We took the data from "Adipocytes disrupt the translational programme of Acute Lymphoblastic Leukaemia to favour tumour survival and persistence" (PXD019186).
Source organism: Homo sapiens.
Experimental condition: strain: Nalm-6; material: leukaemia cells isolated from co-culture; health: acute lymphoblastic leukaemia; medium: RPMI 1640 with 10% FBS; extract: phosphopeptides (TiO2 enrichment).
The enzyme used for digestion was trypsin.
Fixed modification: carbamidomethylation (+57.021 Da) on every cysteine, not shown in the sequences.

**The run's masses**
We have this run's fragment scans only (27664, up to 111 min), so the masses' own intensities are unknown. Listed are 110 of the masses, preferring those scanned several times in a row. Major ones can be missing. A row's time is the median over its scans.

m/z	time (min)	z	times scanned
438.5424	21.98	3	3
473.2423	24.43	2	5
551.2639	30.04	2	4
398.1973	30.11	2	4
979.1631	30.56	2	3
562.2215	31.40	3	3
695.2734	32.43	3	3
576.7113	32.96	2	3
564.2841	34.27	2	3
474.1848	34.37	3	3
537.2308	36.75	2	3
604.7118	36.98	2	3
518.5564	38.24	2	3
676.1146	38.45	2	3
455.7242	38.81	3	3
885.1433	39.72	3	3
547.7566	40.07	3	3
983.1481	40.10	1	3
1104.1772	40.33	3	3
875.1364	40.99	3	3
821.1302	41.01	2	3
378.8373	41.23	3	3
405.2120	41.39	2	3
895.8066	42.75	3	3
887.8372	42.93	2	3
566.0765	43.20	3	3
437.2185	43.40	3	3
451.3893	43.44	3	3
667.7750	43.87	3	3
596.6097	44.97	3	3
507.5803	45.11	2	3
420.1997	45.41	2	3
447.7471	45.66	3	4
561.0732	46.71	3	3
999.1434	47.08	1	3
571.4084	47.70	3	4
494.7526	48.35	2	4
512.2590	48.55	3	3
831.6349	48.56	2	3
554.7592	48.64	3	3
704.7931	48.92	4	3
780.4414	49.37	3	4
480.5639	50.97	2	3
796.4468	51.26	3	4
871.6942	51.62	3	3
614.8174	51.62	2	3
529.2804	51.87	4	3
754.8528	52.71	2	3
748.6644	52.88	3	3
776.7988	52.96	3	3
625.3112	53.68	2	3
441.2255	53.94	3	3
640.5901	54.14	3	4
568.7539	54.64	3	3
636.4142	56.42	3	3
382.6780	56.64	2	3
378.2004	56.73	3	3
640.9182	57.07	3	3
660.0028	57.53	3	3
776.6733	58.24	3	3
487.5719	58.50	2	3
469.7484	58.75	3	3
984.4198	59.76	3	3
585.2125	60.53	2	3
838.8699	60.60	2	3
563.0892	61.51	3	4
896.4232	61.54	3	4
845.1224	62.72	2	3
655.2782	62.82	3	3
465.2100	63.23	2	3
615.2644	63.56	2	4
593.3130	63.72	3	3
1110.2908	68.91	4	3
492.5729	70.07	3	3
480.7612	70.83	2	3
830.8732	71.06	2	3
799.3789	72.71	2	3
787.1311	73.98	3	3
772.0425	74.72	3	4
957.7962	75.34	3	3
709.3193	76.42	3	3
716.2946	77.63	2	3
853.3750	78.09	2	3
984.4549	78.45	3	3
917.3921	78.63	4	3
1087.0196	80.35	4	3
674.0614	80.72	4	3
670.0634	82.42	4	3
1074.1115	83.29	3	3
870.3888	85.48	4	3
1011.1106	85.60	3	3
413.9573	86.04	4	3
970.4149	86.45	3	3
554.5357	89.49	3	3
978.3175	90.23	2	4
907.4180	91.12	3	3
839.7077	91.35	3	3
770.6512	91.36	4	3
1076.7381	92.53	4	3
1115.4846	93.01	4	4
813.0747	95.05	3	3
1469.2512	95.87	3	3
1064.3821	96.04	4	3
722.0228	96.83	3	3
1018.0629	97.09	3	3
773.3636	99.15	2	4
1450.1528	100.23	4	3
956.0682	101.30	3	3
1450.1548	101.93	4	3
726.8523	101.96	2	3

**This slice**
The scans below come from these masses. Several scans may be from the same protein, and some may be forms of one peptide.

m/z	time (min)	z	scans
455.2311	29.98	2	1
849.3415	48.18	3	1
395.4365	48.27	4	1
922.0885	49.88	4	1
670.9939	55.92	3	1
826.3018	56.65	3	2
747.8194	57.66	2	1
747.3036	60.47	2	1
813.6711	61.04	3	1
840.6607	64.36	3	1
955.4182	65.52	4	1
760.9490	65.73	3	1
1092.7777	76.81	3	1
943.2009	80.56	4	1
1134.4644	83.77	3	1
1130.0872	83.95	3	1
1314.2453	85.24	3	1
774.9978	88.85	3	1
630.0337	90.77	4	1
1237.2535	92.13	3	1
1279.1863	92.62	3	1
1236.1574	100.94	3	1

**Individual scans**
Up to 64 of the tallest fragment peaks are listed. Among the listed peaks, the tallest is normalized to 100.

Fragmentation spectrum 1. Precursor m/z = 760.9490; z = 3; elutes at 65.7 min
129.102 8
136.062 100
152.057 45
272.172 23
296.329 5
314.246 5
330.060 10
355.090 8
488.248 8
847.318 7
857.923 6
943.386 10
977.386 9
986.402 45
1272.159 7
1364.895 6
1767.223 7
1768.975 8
Peak labels: -
Peptide: no reliable match

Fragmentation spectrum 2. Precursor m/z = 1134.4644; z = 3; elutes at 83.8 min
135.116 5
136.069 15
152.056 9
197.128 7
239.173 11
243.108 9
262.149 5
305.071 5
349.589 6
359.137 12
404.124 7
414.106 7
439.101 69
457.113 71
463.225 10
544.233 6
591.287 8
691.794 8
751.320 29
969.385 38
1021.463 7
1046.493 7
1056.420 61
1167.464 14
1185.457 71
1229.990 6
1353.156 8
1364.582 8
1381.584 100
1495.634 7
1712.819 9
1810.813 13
Peak labels: 197.128 int(PV), 243.108 int(NQ), 262.149 y2, 404.124 int(CDQ), 463.225 y4, 544.233 b5, 591.287 y5, 751.320 y6, 969.385 y8, 1056.420 y9, 1167.464 y10-H2O, 1185.457 y10, 1229.990 y21-NH3(2+), 1364.582 y12-NH3, 1381.584 y12, 1495.634 y13
Peptide: VSNQDSKS(+79.97)PLGFYCDQNPVESSMCQSNSR (likely, 65%) or VSNQDS(+79.97)KSPLGFYCDQNPVESSMCQSNSR (long shot, 15%)
Protein: Nuclear receptor coactivator 3 (NCOA3, Q9Y6Q9), if the peptide is right

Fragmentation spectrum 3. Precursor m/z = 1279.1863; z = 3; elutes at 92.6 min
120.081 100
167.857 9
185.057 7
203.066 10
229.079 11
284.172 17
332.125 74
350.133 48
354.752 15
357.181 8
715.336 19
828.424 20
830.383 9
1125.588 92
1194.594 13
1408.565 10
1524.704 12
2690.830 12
Peak labels: 120.081 F immonium, 185.057 b2-H2O, 203.066 b2, 284.172 y2, 332.125 b3-H2O, 350.133 b3, 715.336 y6, 828.424 y7, 830.383 y15-NH3(2+), 1125.588 y10
Peptide: DSFIENS(+79.97)S(+79.97)SNCTSGSSKPNSPSIS(+79.97)PSILSNTEHK (long shot, 15%) or DSFIENS(+79.97)SS(+79.97)NCTSGSSKPNSPSIS(+79.97)PSILSNTEHK (long shot, 15%) or DSFIENSS(+79.97)S(+79.97)NCTSGSSKPNSPSIS(+79.97)PSILSNTEHK (long shot, 15%)
Protein: Ataxin-2 (ATXN2, Q99700), if the peptide is right

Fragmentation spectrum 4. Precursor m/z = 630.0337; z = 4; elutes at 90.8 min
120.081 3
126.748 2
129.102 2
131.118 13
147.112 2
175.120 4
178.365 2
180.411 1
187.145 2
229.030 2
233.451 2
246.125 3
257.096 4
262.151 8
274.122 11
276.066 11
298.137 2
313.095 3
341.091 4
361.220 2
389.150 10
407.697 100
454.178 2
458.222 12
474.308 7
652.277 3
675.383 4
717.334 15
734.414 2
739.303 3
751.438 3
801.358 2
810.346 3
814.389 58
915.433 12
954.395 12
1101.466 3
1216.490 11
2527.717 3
Peak labels: 120.081 F immonium, 175.120 y1, 246.125 a2, 262.151 y2, 274.122 b2, 276.066 int(CD), 313.095 int(PY(+79.97)-CO), 341.091 int(PY(+79.97)), 361.220 y3, 389.150 b3, 407.697 y6(2+), 454.178 int(PY(+79.97)L), 458.222 y7(2+), 474.308 y4, 717.334 y5, 814.389 y6, 915.433 y7
Peptide: LCDFGSASHVADNDITPY(+79.97)LVSR (very likely, 90%)
Protein: Serine/threonine-protein kinase PRP4 homolog (PRP4K, Q13523)

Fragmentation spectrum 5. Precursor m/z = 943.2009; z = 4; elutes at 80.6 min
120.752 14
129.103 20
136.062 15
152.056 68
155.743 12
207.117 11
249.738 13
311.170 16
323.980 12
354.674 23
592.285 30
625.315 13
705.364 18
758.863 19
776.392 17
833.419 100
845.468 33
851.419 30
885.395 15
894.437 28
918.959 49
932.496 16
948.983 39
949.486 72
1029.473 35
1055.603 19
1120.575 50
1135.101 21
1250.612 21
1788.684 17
Peak labels: 311.170 b3-H3PO4, 592.285 y5, 625.315 y12(2+), 705.364 y6, 833.419 y8, 932.496 y9, 948.983 y18(2+), 949.486 y18(2+) 13C, 1120.575 y11
Peptide: S(+79.97)LQHQEQLEDSKELQPVVSHQETSVGALGSLCR (likely, 80%) or SLQHQEQLEDS(+79.97)KELQPVVSHQETSVGALGSLCR (long shot, 10%)
Protein: Protein PIMREG (PIMREG, Q9BSJ6)

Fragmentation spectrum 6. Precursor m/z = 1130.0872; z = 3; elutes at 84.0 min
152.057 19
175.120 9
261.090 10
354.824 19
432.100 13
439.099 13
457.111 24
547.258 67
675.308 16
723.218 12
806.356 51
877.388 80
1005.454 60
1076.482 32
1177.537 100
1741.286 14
Peak labels: 175.120 y1, 261.090 int(ME), 547.258 y5, 675.308 y6, 806.356 y7, 877.388 y8, 1005.454 y9, 1076.482 y10, 1177.537 y11
Peptide: ADMEENEEIS(+79.97)S(+79.97)DEEETNVTAQAMQSNNGR (toss-up, 40%) or ADMEENEEIS(+79.97)SDEEET(+79.97)NVTAQAMQSNNGR (long shot, 30%) or ADMEENEEISS(+79.97)DEEET(+79.97)NVTAQAMQSNNGR (long shot, 20%)
Protein: Importin-8 (IPO8, O15397)

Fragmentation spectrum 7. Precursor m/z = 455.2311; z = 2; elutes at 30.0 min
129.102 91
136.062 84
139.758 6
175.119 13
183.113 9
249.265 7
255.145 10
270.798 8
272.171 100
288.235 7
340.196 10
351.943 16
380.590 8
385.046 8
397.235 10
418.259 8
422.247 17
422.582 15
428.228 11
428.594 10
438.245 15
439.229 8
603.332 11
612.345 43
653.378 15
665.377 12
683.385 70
Peak labels: 175.119 y1, 183.113 b2-NH3, 255.145 y2-NH3, 272.171 y2, 428.228 y4-H3PO4, 612.345 y6-H3PO4, 683.385 y7-H3PO4
Peptide: KAALSS(+79.97)PR (very likely, 85%) or KAALS(+79.97)SPR (long shot, 10%)
Protein: Integrator complex subunit 3 (INTS3, Q68E01)

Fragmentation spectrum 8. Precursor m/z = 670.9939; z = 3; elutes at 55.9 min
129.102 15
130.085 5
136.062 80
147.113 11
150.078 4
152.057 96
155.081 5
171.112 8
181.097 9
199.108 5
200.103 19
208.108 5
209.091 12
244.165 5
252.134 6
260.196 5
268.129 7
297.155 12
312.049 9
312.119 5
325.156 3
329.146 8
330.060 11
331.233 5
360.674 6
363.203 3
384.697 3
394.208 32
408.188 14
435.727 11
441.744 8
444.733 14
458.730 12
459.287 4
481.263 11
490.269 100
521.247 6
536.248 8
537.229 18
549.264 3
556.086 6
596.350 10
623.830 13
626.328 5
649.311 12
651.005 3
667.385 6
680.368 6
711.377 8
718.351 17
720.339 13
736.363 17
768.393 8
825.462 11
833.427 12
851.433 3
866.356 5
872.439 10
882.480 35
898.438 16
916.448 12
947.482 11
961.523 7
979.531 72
Peak labels: 129.102 y1-H2O, 130.085 y1-NH3, 147.113 y1, 155.081 int(PG), 171.112 int(PT-CO), 181.097 int(PT-H2O), 199.108 int(PT), 200.103 int(AQ), 208.108 b2-H2O, 209.091 b2-NH3, 260.196 y2, 297.155 b3, 329.146 int(AQE), 331.233 y3, 408.188 b4-NH3, 441.744 y9(2+), 459.287 y4, 481.263 y10-H2O(2+), 490.269 y10(2+), 521.247 int(PGGTAH), 536.248 b5-H2O, 537.229 b5-NH3, 596.350 y5, 623.830 y13-H3PO4(2+), 667.385 y6, 680.368 y14-H3PO4(2+), 736.363 b7-H3PO4, 825.462 y8, 882.480 y9, 961.523 y10-H2O, 979.531 y10
Peptide: QPAQELS(+79.97)PTPGGTAHQALK (very likely, 95%)
Protein: Centrosomal protein of 131 kDa (CEP131, Q9UPN4)

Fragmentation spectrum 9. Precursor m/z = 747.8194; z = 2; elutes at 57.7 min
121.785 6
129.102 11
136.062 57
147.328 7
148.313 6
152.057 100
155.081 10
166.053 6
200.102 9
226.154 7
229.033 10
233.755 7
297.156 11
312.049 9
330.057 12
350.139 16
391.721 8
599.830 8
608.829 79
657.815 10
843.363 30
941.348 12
Peak labels: 166.053 y1, 200.102 b2, 350.139 y3, 843.363 y8-H3PO4, 941.348 y8
Peptide: QATPGVPAQQS(+79.97)PSM(+15.99) (very likely, 90%)
Protein: Lysine-specific histone demethylase 1A (KDM1A, O60341)

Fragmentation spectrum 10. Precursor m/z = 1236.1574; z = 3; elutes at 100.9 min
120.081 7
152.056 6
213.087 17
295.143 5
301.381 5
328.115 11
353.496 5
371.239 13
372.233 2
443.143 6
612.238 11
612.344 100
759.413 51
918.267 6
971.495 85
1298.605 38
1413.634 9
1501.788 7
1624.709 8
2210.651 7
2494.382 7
Peak labels: 120.081 F immonium, 213.087 int(DP), 295.143 b2, 328.115 int(DDP), 371.239 y3, 443.143 int(DDPD), 612.344 y6, 759.413 y7, 971.495 y9, 1298.605 y12, 1413.634 y13
Peptide: FFNSSGSSDASIGDPS(+79.97)QSDDPDDPDDPDFPGSPVR (long shot, 10%) or FFNS(+79.97)SGSSDASIGDPSQSDDPDDPDDPDFPGSPVR (long shot, 10%) or FFNSS(+79.97)GSSDASIGDPSQSDDPDDPDDPDFPGSPVR (long shot, 10%) or FFNSSGSSDAS(+79.97)IGDPSQSDDPDDPDDPDFPGSPVR (long shot, 10%)
Protein: Serine/threonine-protein kinase haspin (HASPIN, Q8TF76), if the peptide is right

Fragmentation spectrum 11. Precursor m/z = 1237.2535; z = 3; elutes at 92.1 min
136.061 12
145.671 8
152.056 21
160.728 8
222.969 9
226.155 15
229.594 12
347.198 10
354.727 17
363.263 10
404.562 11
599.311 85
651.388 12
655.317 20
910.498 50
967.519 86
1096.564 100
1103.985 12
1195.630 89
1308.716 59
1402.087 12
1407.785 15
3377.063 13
Peak labels: 226.155 int(PK), 599.311 y5, 655.317 b6-H3PO4, 910.498 y8, 967.519 y9, 1096.564 y10, 1195.630 y11, 1308.716 y12, 1407.785 y13
Peptide: SCLS(+79.97)PKPPQGQEQQGQEDEVVLVEGPTLPETPR (likely, 65%) or S(+79.97)CLSPKPPQGQEQQGQEDEVVLVEGPTLPETPR (long shot, 25%)
Protein: NFATC2-interacting protein (NFATC2IP, Q8NCF5)

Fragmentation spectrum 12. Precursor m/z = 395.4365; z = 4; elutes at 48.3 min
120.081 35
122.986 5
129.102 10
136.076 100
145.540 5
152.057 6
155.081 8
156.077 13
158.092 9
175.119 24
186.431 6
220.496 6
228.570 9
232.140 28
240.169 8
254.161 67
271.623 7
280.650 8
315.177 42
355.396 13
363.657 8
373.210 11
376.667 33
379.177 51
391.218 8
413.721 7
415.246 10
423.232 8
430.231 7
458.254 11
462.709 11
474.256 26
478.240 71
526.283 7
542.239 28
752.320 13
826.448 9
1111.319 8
Peak labels: 136.076 Y immonium, 155.081 int(PG), 158.092 y1-NH3, 175.119 y1, 232.140 y2, 254.161 b2, 271.623 y4(2+), 315.177 y3-CH4SO, 373.210 b3-H2O, 376.667 b6-H2O(2+), 379.177 y3, 391.218 b3, 413.721 b8-H3PO4(2+), 462.709 b8(2+), 474.256 b4-H3PO4, 478.240 y4-CH4SO, 542.239 y4, 752.320 b6-H2O
Peptide: RPHT(+79.97)PTPGIYM(+15.99)GR (very likely, 85%) or RPHTPT(+79.97)PGIYM(+15.99)GR (long shot, 15%)
Protein: Transformer-2 protein homolog beta (TRA2B, P62995)

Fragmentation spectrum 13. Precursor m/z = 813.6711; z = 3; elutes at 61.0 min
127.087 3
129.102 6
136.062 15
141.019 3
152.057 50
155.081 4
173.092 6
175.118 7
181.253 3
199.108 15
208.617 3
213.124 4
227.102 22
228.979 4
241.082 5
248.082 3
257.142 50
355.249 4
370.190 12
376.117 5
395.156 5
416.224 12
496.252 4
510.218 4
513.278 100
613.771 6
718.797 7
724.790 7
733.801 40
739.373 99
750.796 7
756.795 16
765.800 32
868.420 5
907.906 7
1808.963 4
Peak labels: 127.087 int(GP-CO), 155.081 int(GP), 175.118 y1, 199.108 int(EP-CO), 208.617 y4(2+), 227.102 int(EP), 241.082 b2-H2O, 257.142 y5(2+), 370.190 y7(2+), 395.156 b4-H2O, 416.224 y4, 496.252 y5-NH3, 510.218 b5, 513.278 y5, 739.373 y7, 868.420 y8
Peptide: EEGPPPPS(+79.97)PDGASSDAEPEPPSGR (long shot, 35%) or EEGPPPPSPDGASS(+79.97)DAEPEPPSGR (long shot, 30%) or EEGPPPPSPDGAS(+79.97)SDAEPEPPSGR (long shot, 25%)
Protein: Structural maintenance of chromosomes protein 4 (SMC4, Q9NTJ3)

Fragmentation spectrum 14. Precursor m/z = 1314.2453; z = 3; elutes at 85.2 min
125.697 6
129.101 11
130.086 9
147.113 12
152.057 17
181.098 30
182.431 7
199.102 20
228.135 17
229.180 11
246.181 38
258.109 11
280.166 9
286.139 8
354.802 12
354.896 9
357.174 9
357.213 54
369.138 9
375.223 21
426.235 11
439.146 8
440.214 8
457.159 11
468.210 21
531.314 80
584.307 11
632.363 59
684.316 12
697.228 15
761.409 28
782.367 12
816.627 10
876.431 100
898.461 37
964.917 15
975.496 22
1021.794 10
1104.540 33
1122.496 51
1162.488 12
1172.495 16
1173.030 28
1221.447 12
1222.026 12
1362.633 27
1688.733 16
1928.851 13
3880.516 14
Peak labels: 129.101 y1-H2O, 130.086 y1-NH3, 147.113 y1, 228.135 b2, 246.181 y2, 258.109 int(QE), 286.139 int(GVE), 357.174 int(VQE), 357.213 y3-H2O, 375.223 y3, 426.235 int(PTVQ), 468.210 b5-NH3, 531.314 y5, 584.307 b6, 632.363 y6, 684.316 int(PTVQEE), 761.409 y7, 876.431 y8, 898.461 b9, 975.496 y9, 1104.540 y10, 1122.496 y20-H3PO4(2+), 1162.488 y20-H2O(2+), 1173.030 y21-H3PO4(2+), 1222.026 y21(2+), 1362.633 y12
Peptide: VQGEAVSNIQENTQTPTVQEES(+79.97)EEEEVDETGVEVK (toss-up, 50%) or VQGEAVSNIQENTQTPT(+79.97)VQEESEEEEVDETGVEVK (long shot, 30%) or VQGEAVSNIQENTQT(+79.97)PTVQEESEEEEVDETGVEVK (long shot, 10%)
Protein: Nascent polypeptide-associated complex subunit alpha, muscle-specific form (NACA, E9PAV3)

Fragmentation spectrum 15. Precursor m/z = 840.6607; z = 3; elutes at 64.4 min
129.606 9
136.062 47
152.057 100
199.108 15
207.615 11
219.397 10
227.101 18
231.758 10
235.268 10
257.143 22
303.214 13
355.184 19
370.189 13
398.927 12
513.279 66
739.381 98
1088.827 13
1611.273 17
Peak labels: 257.143 y5(2+), 370.189 y7(2+), 513.279 y5, 739.381 y7
Peptide: EEGPPPPS(+79.97)PDGASS(+79.97)DAEPEPPSGR via the M+1 peak (long shot, 30%) or EEGPPPPS(+79.97)PDGAS(+79.97)SDAEPEPPSGR via the M+1 peak (long shot, 25%) or EEGPPPPSPDGAS(+79.97)S(+79.97)DAEPEPPSGR via the M+1 peak (long shot, 5%)
Protein: Structural maintenance of chromosomes protein 4 (SMC4, Q9NTJ3), if the peptide is right

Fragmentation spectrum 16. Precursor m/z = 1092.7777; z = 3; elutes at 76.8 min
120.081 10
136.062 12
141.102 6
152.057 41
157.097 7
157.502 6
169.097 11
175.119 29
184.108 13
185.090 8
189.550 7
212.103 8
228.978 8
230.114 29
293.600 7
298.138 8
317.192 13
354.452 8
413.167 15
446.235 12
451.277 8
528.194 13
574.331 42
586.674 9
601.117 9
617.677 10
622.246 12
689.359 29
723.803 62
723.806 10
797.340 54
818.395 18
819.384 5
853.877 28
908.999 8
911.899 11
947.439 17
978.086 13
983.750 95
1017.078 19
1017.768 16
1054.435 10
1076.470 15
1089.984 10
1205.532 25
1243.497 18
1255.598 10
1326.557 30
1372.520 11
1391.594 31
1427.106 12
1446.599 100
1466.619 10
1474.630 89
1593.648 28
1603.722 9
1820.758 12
Peak labels: -
Peptide: no confident match

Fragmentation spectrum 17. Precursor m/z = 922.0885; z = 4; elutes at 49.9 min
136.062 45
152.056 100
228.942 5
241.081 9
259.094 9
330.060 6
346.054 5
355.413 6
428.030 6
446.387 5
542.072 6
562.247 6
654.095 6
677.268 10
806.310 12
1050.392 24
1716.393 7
Peak labels: 562.247 y4, 677.268 y5, 806.310 y6, 1050.392 y8
Peptide: M(+15.99)HNLHGTKPPPS(+79.97)EGS(+79.97)DEEEEEEDEEDEEER (long shot, 25%) or M(+15.99)HNLHGT(+79.97)KPPPS(+79.97)EGSDEEEEEEDEEDEEER (long shot, 15%) or M(+15.99)HNLHGT(+79.97)KPPPSEGS(+79.97)DEEEEEEDEEDEEER (long shot, 15%)
Protein: Glutamate-rich WD repeat-containing protein 1 (GRWD1, Q9BQ67), if the peptide is right

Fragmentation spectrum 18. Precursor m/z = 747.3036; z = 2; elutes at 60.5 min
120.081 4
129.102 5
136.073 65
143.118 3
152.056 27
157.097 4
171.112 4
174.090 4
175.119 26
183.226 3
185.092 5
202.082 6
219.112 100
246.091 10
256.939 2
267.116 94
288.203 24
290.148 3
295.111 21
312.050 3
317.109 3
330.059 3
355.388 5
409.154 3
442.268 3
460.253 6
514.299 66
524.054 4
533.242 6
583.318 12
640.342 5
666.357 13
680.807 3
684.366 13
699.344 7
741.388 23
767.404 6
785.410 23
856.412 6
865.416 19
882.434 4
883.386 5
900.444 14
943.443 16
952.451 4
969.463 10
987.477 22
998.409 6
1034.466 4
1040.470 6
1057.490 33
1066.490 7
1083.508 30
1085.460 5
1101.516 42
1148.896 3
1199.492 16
Peak labels: 136.073 Y immonium, 175.119 y1, 202.082 int(NS), 246.091 int(MN), 267.116 a2, 288.203 y2, 295.111 b2, 317.109 int(NSD), 409.154 b3, 514.299 y4, 583.318 y5-H3PO4, 684.366 y6-H3PO4, 785.410 y7-H3PO4, 883.386 y7, 900.444 y8-H3PO4, 987.477 y9-H3PO4, 998.409 y8, 1085.460 y9, 1101.516 y10-H3PO4, 1199.492 y10
Peptide: YMNSDTTS(+79.97)PELR (near certain, 98%)
Protein: Paired amphipathic helix protein Sin3a (SIN3A, Q96ST3)

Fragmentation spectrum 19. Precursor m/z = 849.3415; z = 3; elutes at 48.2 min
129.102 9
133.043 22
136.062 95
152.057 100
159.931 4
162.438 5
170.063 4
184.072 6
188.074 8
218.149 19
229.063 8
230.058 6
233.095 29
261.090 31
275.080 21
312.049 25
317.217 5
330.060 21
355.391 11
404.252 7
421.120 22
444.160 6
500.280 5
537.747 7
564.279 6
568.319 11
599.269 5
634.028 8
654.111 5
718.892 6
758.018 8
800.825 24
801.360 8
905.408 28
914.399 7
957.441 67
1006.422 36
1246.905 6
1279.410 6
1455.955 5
Peak labels: 129.102 y1-H2O, 133.043 C(cam) immonium, 218.149 y2, 233.095 a2, 261.090 b2, 275.080 int(CN), 317.217 y3, 404.252 y4, 421.120 b3, 564.279 y5, 800.825 y14(2+), 801.360 y15-H3PO4(2+), 905.408 y8, 914.399 y16(2+), 957.441 y18-H3PO4(2+), 1006.422 y18(2+)
Peptide: MECNPSQVNGSRNS(+79.97)PDECSVAK (very likely, 85%) or MECNPSQVNGS(+79.97)RNSPDECSVAK (long shot, 15%)
Protein: Transcriptional regulator ERG (ERG, P11308)

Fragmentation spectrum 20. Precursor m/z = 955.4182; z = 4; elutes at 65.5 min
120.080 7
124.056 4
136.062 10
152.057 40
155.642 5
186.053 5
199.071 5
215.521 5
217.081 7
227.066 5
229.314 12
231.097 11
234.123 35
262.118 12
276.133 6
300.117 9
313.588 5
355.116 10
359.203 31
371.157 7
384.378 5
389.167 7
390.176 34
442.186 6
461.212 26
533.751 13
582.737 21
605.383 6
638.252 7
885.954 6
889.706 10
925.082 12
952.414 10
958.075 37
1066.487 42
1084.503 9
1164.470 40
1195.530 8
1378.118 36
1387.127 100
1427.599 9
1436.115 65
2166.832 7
Peak labels: 120.080 F immonium, 199.071 int(ES-H2O), 217.081 int(ES), 231.097 int(TE), 234.123 a2, 262.118 b2, 276.133 int(FQ), 359.203 y3, 389.167 int(ATES), 390.176 b3, 461.212 b4, 533.751 y10-H3PO4(2+), 582.737 y10(2+), 638.252 y11-H2O(2+), 1066.487 y10-H3PO4, 1084.503 b21(2+), 1164.470 y10, 1195.530 y11-H3PO4, 1387.127 y26-H3PO4(2+), 1427.599 y26-NH3(2+), 1436.115 y26(2+)
Peptide: NFQAATESVPNSGNIHNGSLEQTEEPETSSHS(+79.97)PSR (toss-up, 40%) or NFQAATESVPNSGNIHNGSLEQTEEPETSS(+79.97)HSPSR (long shot, 10%) or NFQAATESVPNSGNIHNGSLEQTEEPETS(+79.97)SHSPSR (long shot, 10%)
Protein: Protein FAM193A (FAM193A, P78312), if the peptide is right

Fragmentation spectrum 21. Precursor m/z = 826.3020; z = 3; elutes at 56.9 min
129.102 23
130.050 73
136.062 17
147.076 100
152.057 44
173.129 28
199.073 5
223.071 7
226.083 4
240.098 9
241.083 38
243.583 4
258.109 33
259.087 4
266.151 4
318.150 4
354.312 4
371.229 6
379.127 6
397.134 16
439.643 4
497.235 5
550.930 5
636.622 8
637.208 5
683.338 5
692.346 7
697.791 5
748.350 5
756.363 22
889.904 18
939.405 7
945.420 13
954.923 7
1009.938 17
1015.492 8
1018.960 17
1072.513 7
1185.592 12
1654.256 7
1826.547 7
Peak labels: 130.050 y1-NH3, 147.076 y1, 258.109 y2-H2O, 371.229 b3, 756.363 b13-H3PO4(2+), 1015.492 b8, 1072.513 b9, 1185.592 b10
Peptide: KLEKEEEEGIS(+79.97)QES(+79.97)S(+79.97)EEEQ (very likely, 85%)
Protein: High mobility group protein HMG-I/HMG-Y (HMGA1, P17096)

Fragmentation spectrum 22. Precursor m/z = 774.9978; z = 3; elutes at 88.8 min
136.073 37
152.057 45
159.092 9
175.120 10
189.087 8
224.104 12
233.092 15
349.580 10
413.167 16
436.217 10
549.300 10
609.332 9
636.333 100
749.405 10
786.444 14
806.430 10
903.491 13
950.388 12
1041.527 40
Peak labels: 159.092 W immonium, 175.120 y1, 189.087 int(TS), 233.092 b2-H2O, 413.167 int(PAED), 436.217 y4, 549.300 y5, 636.333 y6, 903.491 y9
Peptide: YSEWTSPAEDSS(+79.97)PGISLSSSR (long shot, 30%) or YSEWTS(+79.97)PAEDSSPGISLSSSR (long shot, 25%) or YS(+79.97)EWTSPAEDSSPGISLSSSR (long shot, 20%) or YSEWTSPAEDS(+79.97)SPGISLSSSR (long shot, 10%)
Protein: RecQ-like DNA helicase BLM (BLM, P54132)

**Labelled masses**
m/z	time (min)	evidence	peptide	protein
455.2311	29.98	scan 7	KAALSS(+79.97)PR (site uncertain)	INTS3
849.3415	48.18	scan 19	MECNPSQVNGSRNS(+79.97)PDECSVAK (site uncertain)	ERG
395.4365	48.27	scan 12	RPHT(+79.97)PTPGIYM(+15.99)GR (site uncertain)	TRA2B
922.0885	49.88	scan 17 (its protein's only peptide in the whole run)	M(+15.99)HNLHGTKPPPS(+79.97)EGS(+79.97)DEEEEEEDEEDEEER (only a guess)	GRWD1, if the peptide is right (rests on one peptide)
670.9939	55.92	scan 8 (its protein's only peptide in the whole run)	QPAQELS(+79.97)PTPGGTAHQALK	CEP131 (rests on one peptide)
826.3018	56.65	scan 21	KLEKEEEEGIS(+79.97)QES(+79.97)S(+79.97)EEEQ	HMGA1
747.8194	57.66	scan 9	QATPGVPAQQS(+79.97)PSM(+15.99)	KDM1A
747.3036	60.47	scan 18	YMNSDTTS(+79.97)PELR	SIN3A
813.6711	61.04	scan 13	EEGPPPPS(+79.97)PDGASSDAEPEPPSGR (site uncertain)	SMC4
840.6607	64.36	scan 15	EEGPPPPS(+79.97)PDGASS(+79.97)DAEPEPPSGR via the M+1 peak (only a guess)	SMC4, if the peptide is right
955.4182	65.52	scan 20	NFQAATESVPNSGNIHNGSLEQTEEPETSSHS(+79.97)PSR (only a guess)	FAM193A, if the peptide is right
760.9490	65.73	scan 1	no label	-
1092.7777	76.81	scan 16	no label	-
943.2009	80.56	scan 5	S(+79.97)LQHQEQLEDSKELQPVVSHQETSVGALGSLCR (site uncertain)	PIMREG
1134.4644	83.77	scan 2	VSNQDSKS(+79.97)PLGFYCDQNPVESSMCQSNSR (uncertain)	NCOA3, if the peptide is right
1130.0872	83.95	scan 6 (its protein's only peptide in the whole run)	ADMEENEEIS(+79.97)S(+79.97)DEEETNVTAQAMQSNNGR (site uncertain)	IPO8 (rests on one peptide)
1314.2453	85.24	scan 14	VQGEAVSNIQENTQTPTVQEES(+79.97)EEEEVDETGVEVK (site uncertain)	NACA
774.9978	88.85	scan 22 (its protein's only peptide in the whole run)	YSEWTSPAEDSS(+79.97)PGISLSSSR (site uncertain)	BLM (rests on one peptide)
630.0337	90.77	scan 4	LCDFGSASHVADNDITPY(+79.97)LVSR	PRP4K
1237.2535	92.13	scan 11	SCLS(+79.97)PKPPQGQEQQGQEDEVVLVEGPTLPETPR (site uncertain)	NFATC2IP
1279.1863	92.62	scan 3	DSFIENS(+79.97)S(+79.97)SNCTSGSSKPNSPSIS(+79.97)PSILSNTEHK (only a guess)	ATXN2, if the peptide is right
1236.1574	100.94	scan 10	FFNSSGSSDASIGDPS(+79.97)QSDDPDDPDDPDFPGSPVR (only a guess)	HASPIN, if the peptide is right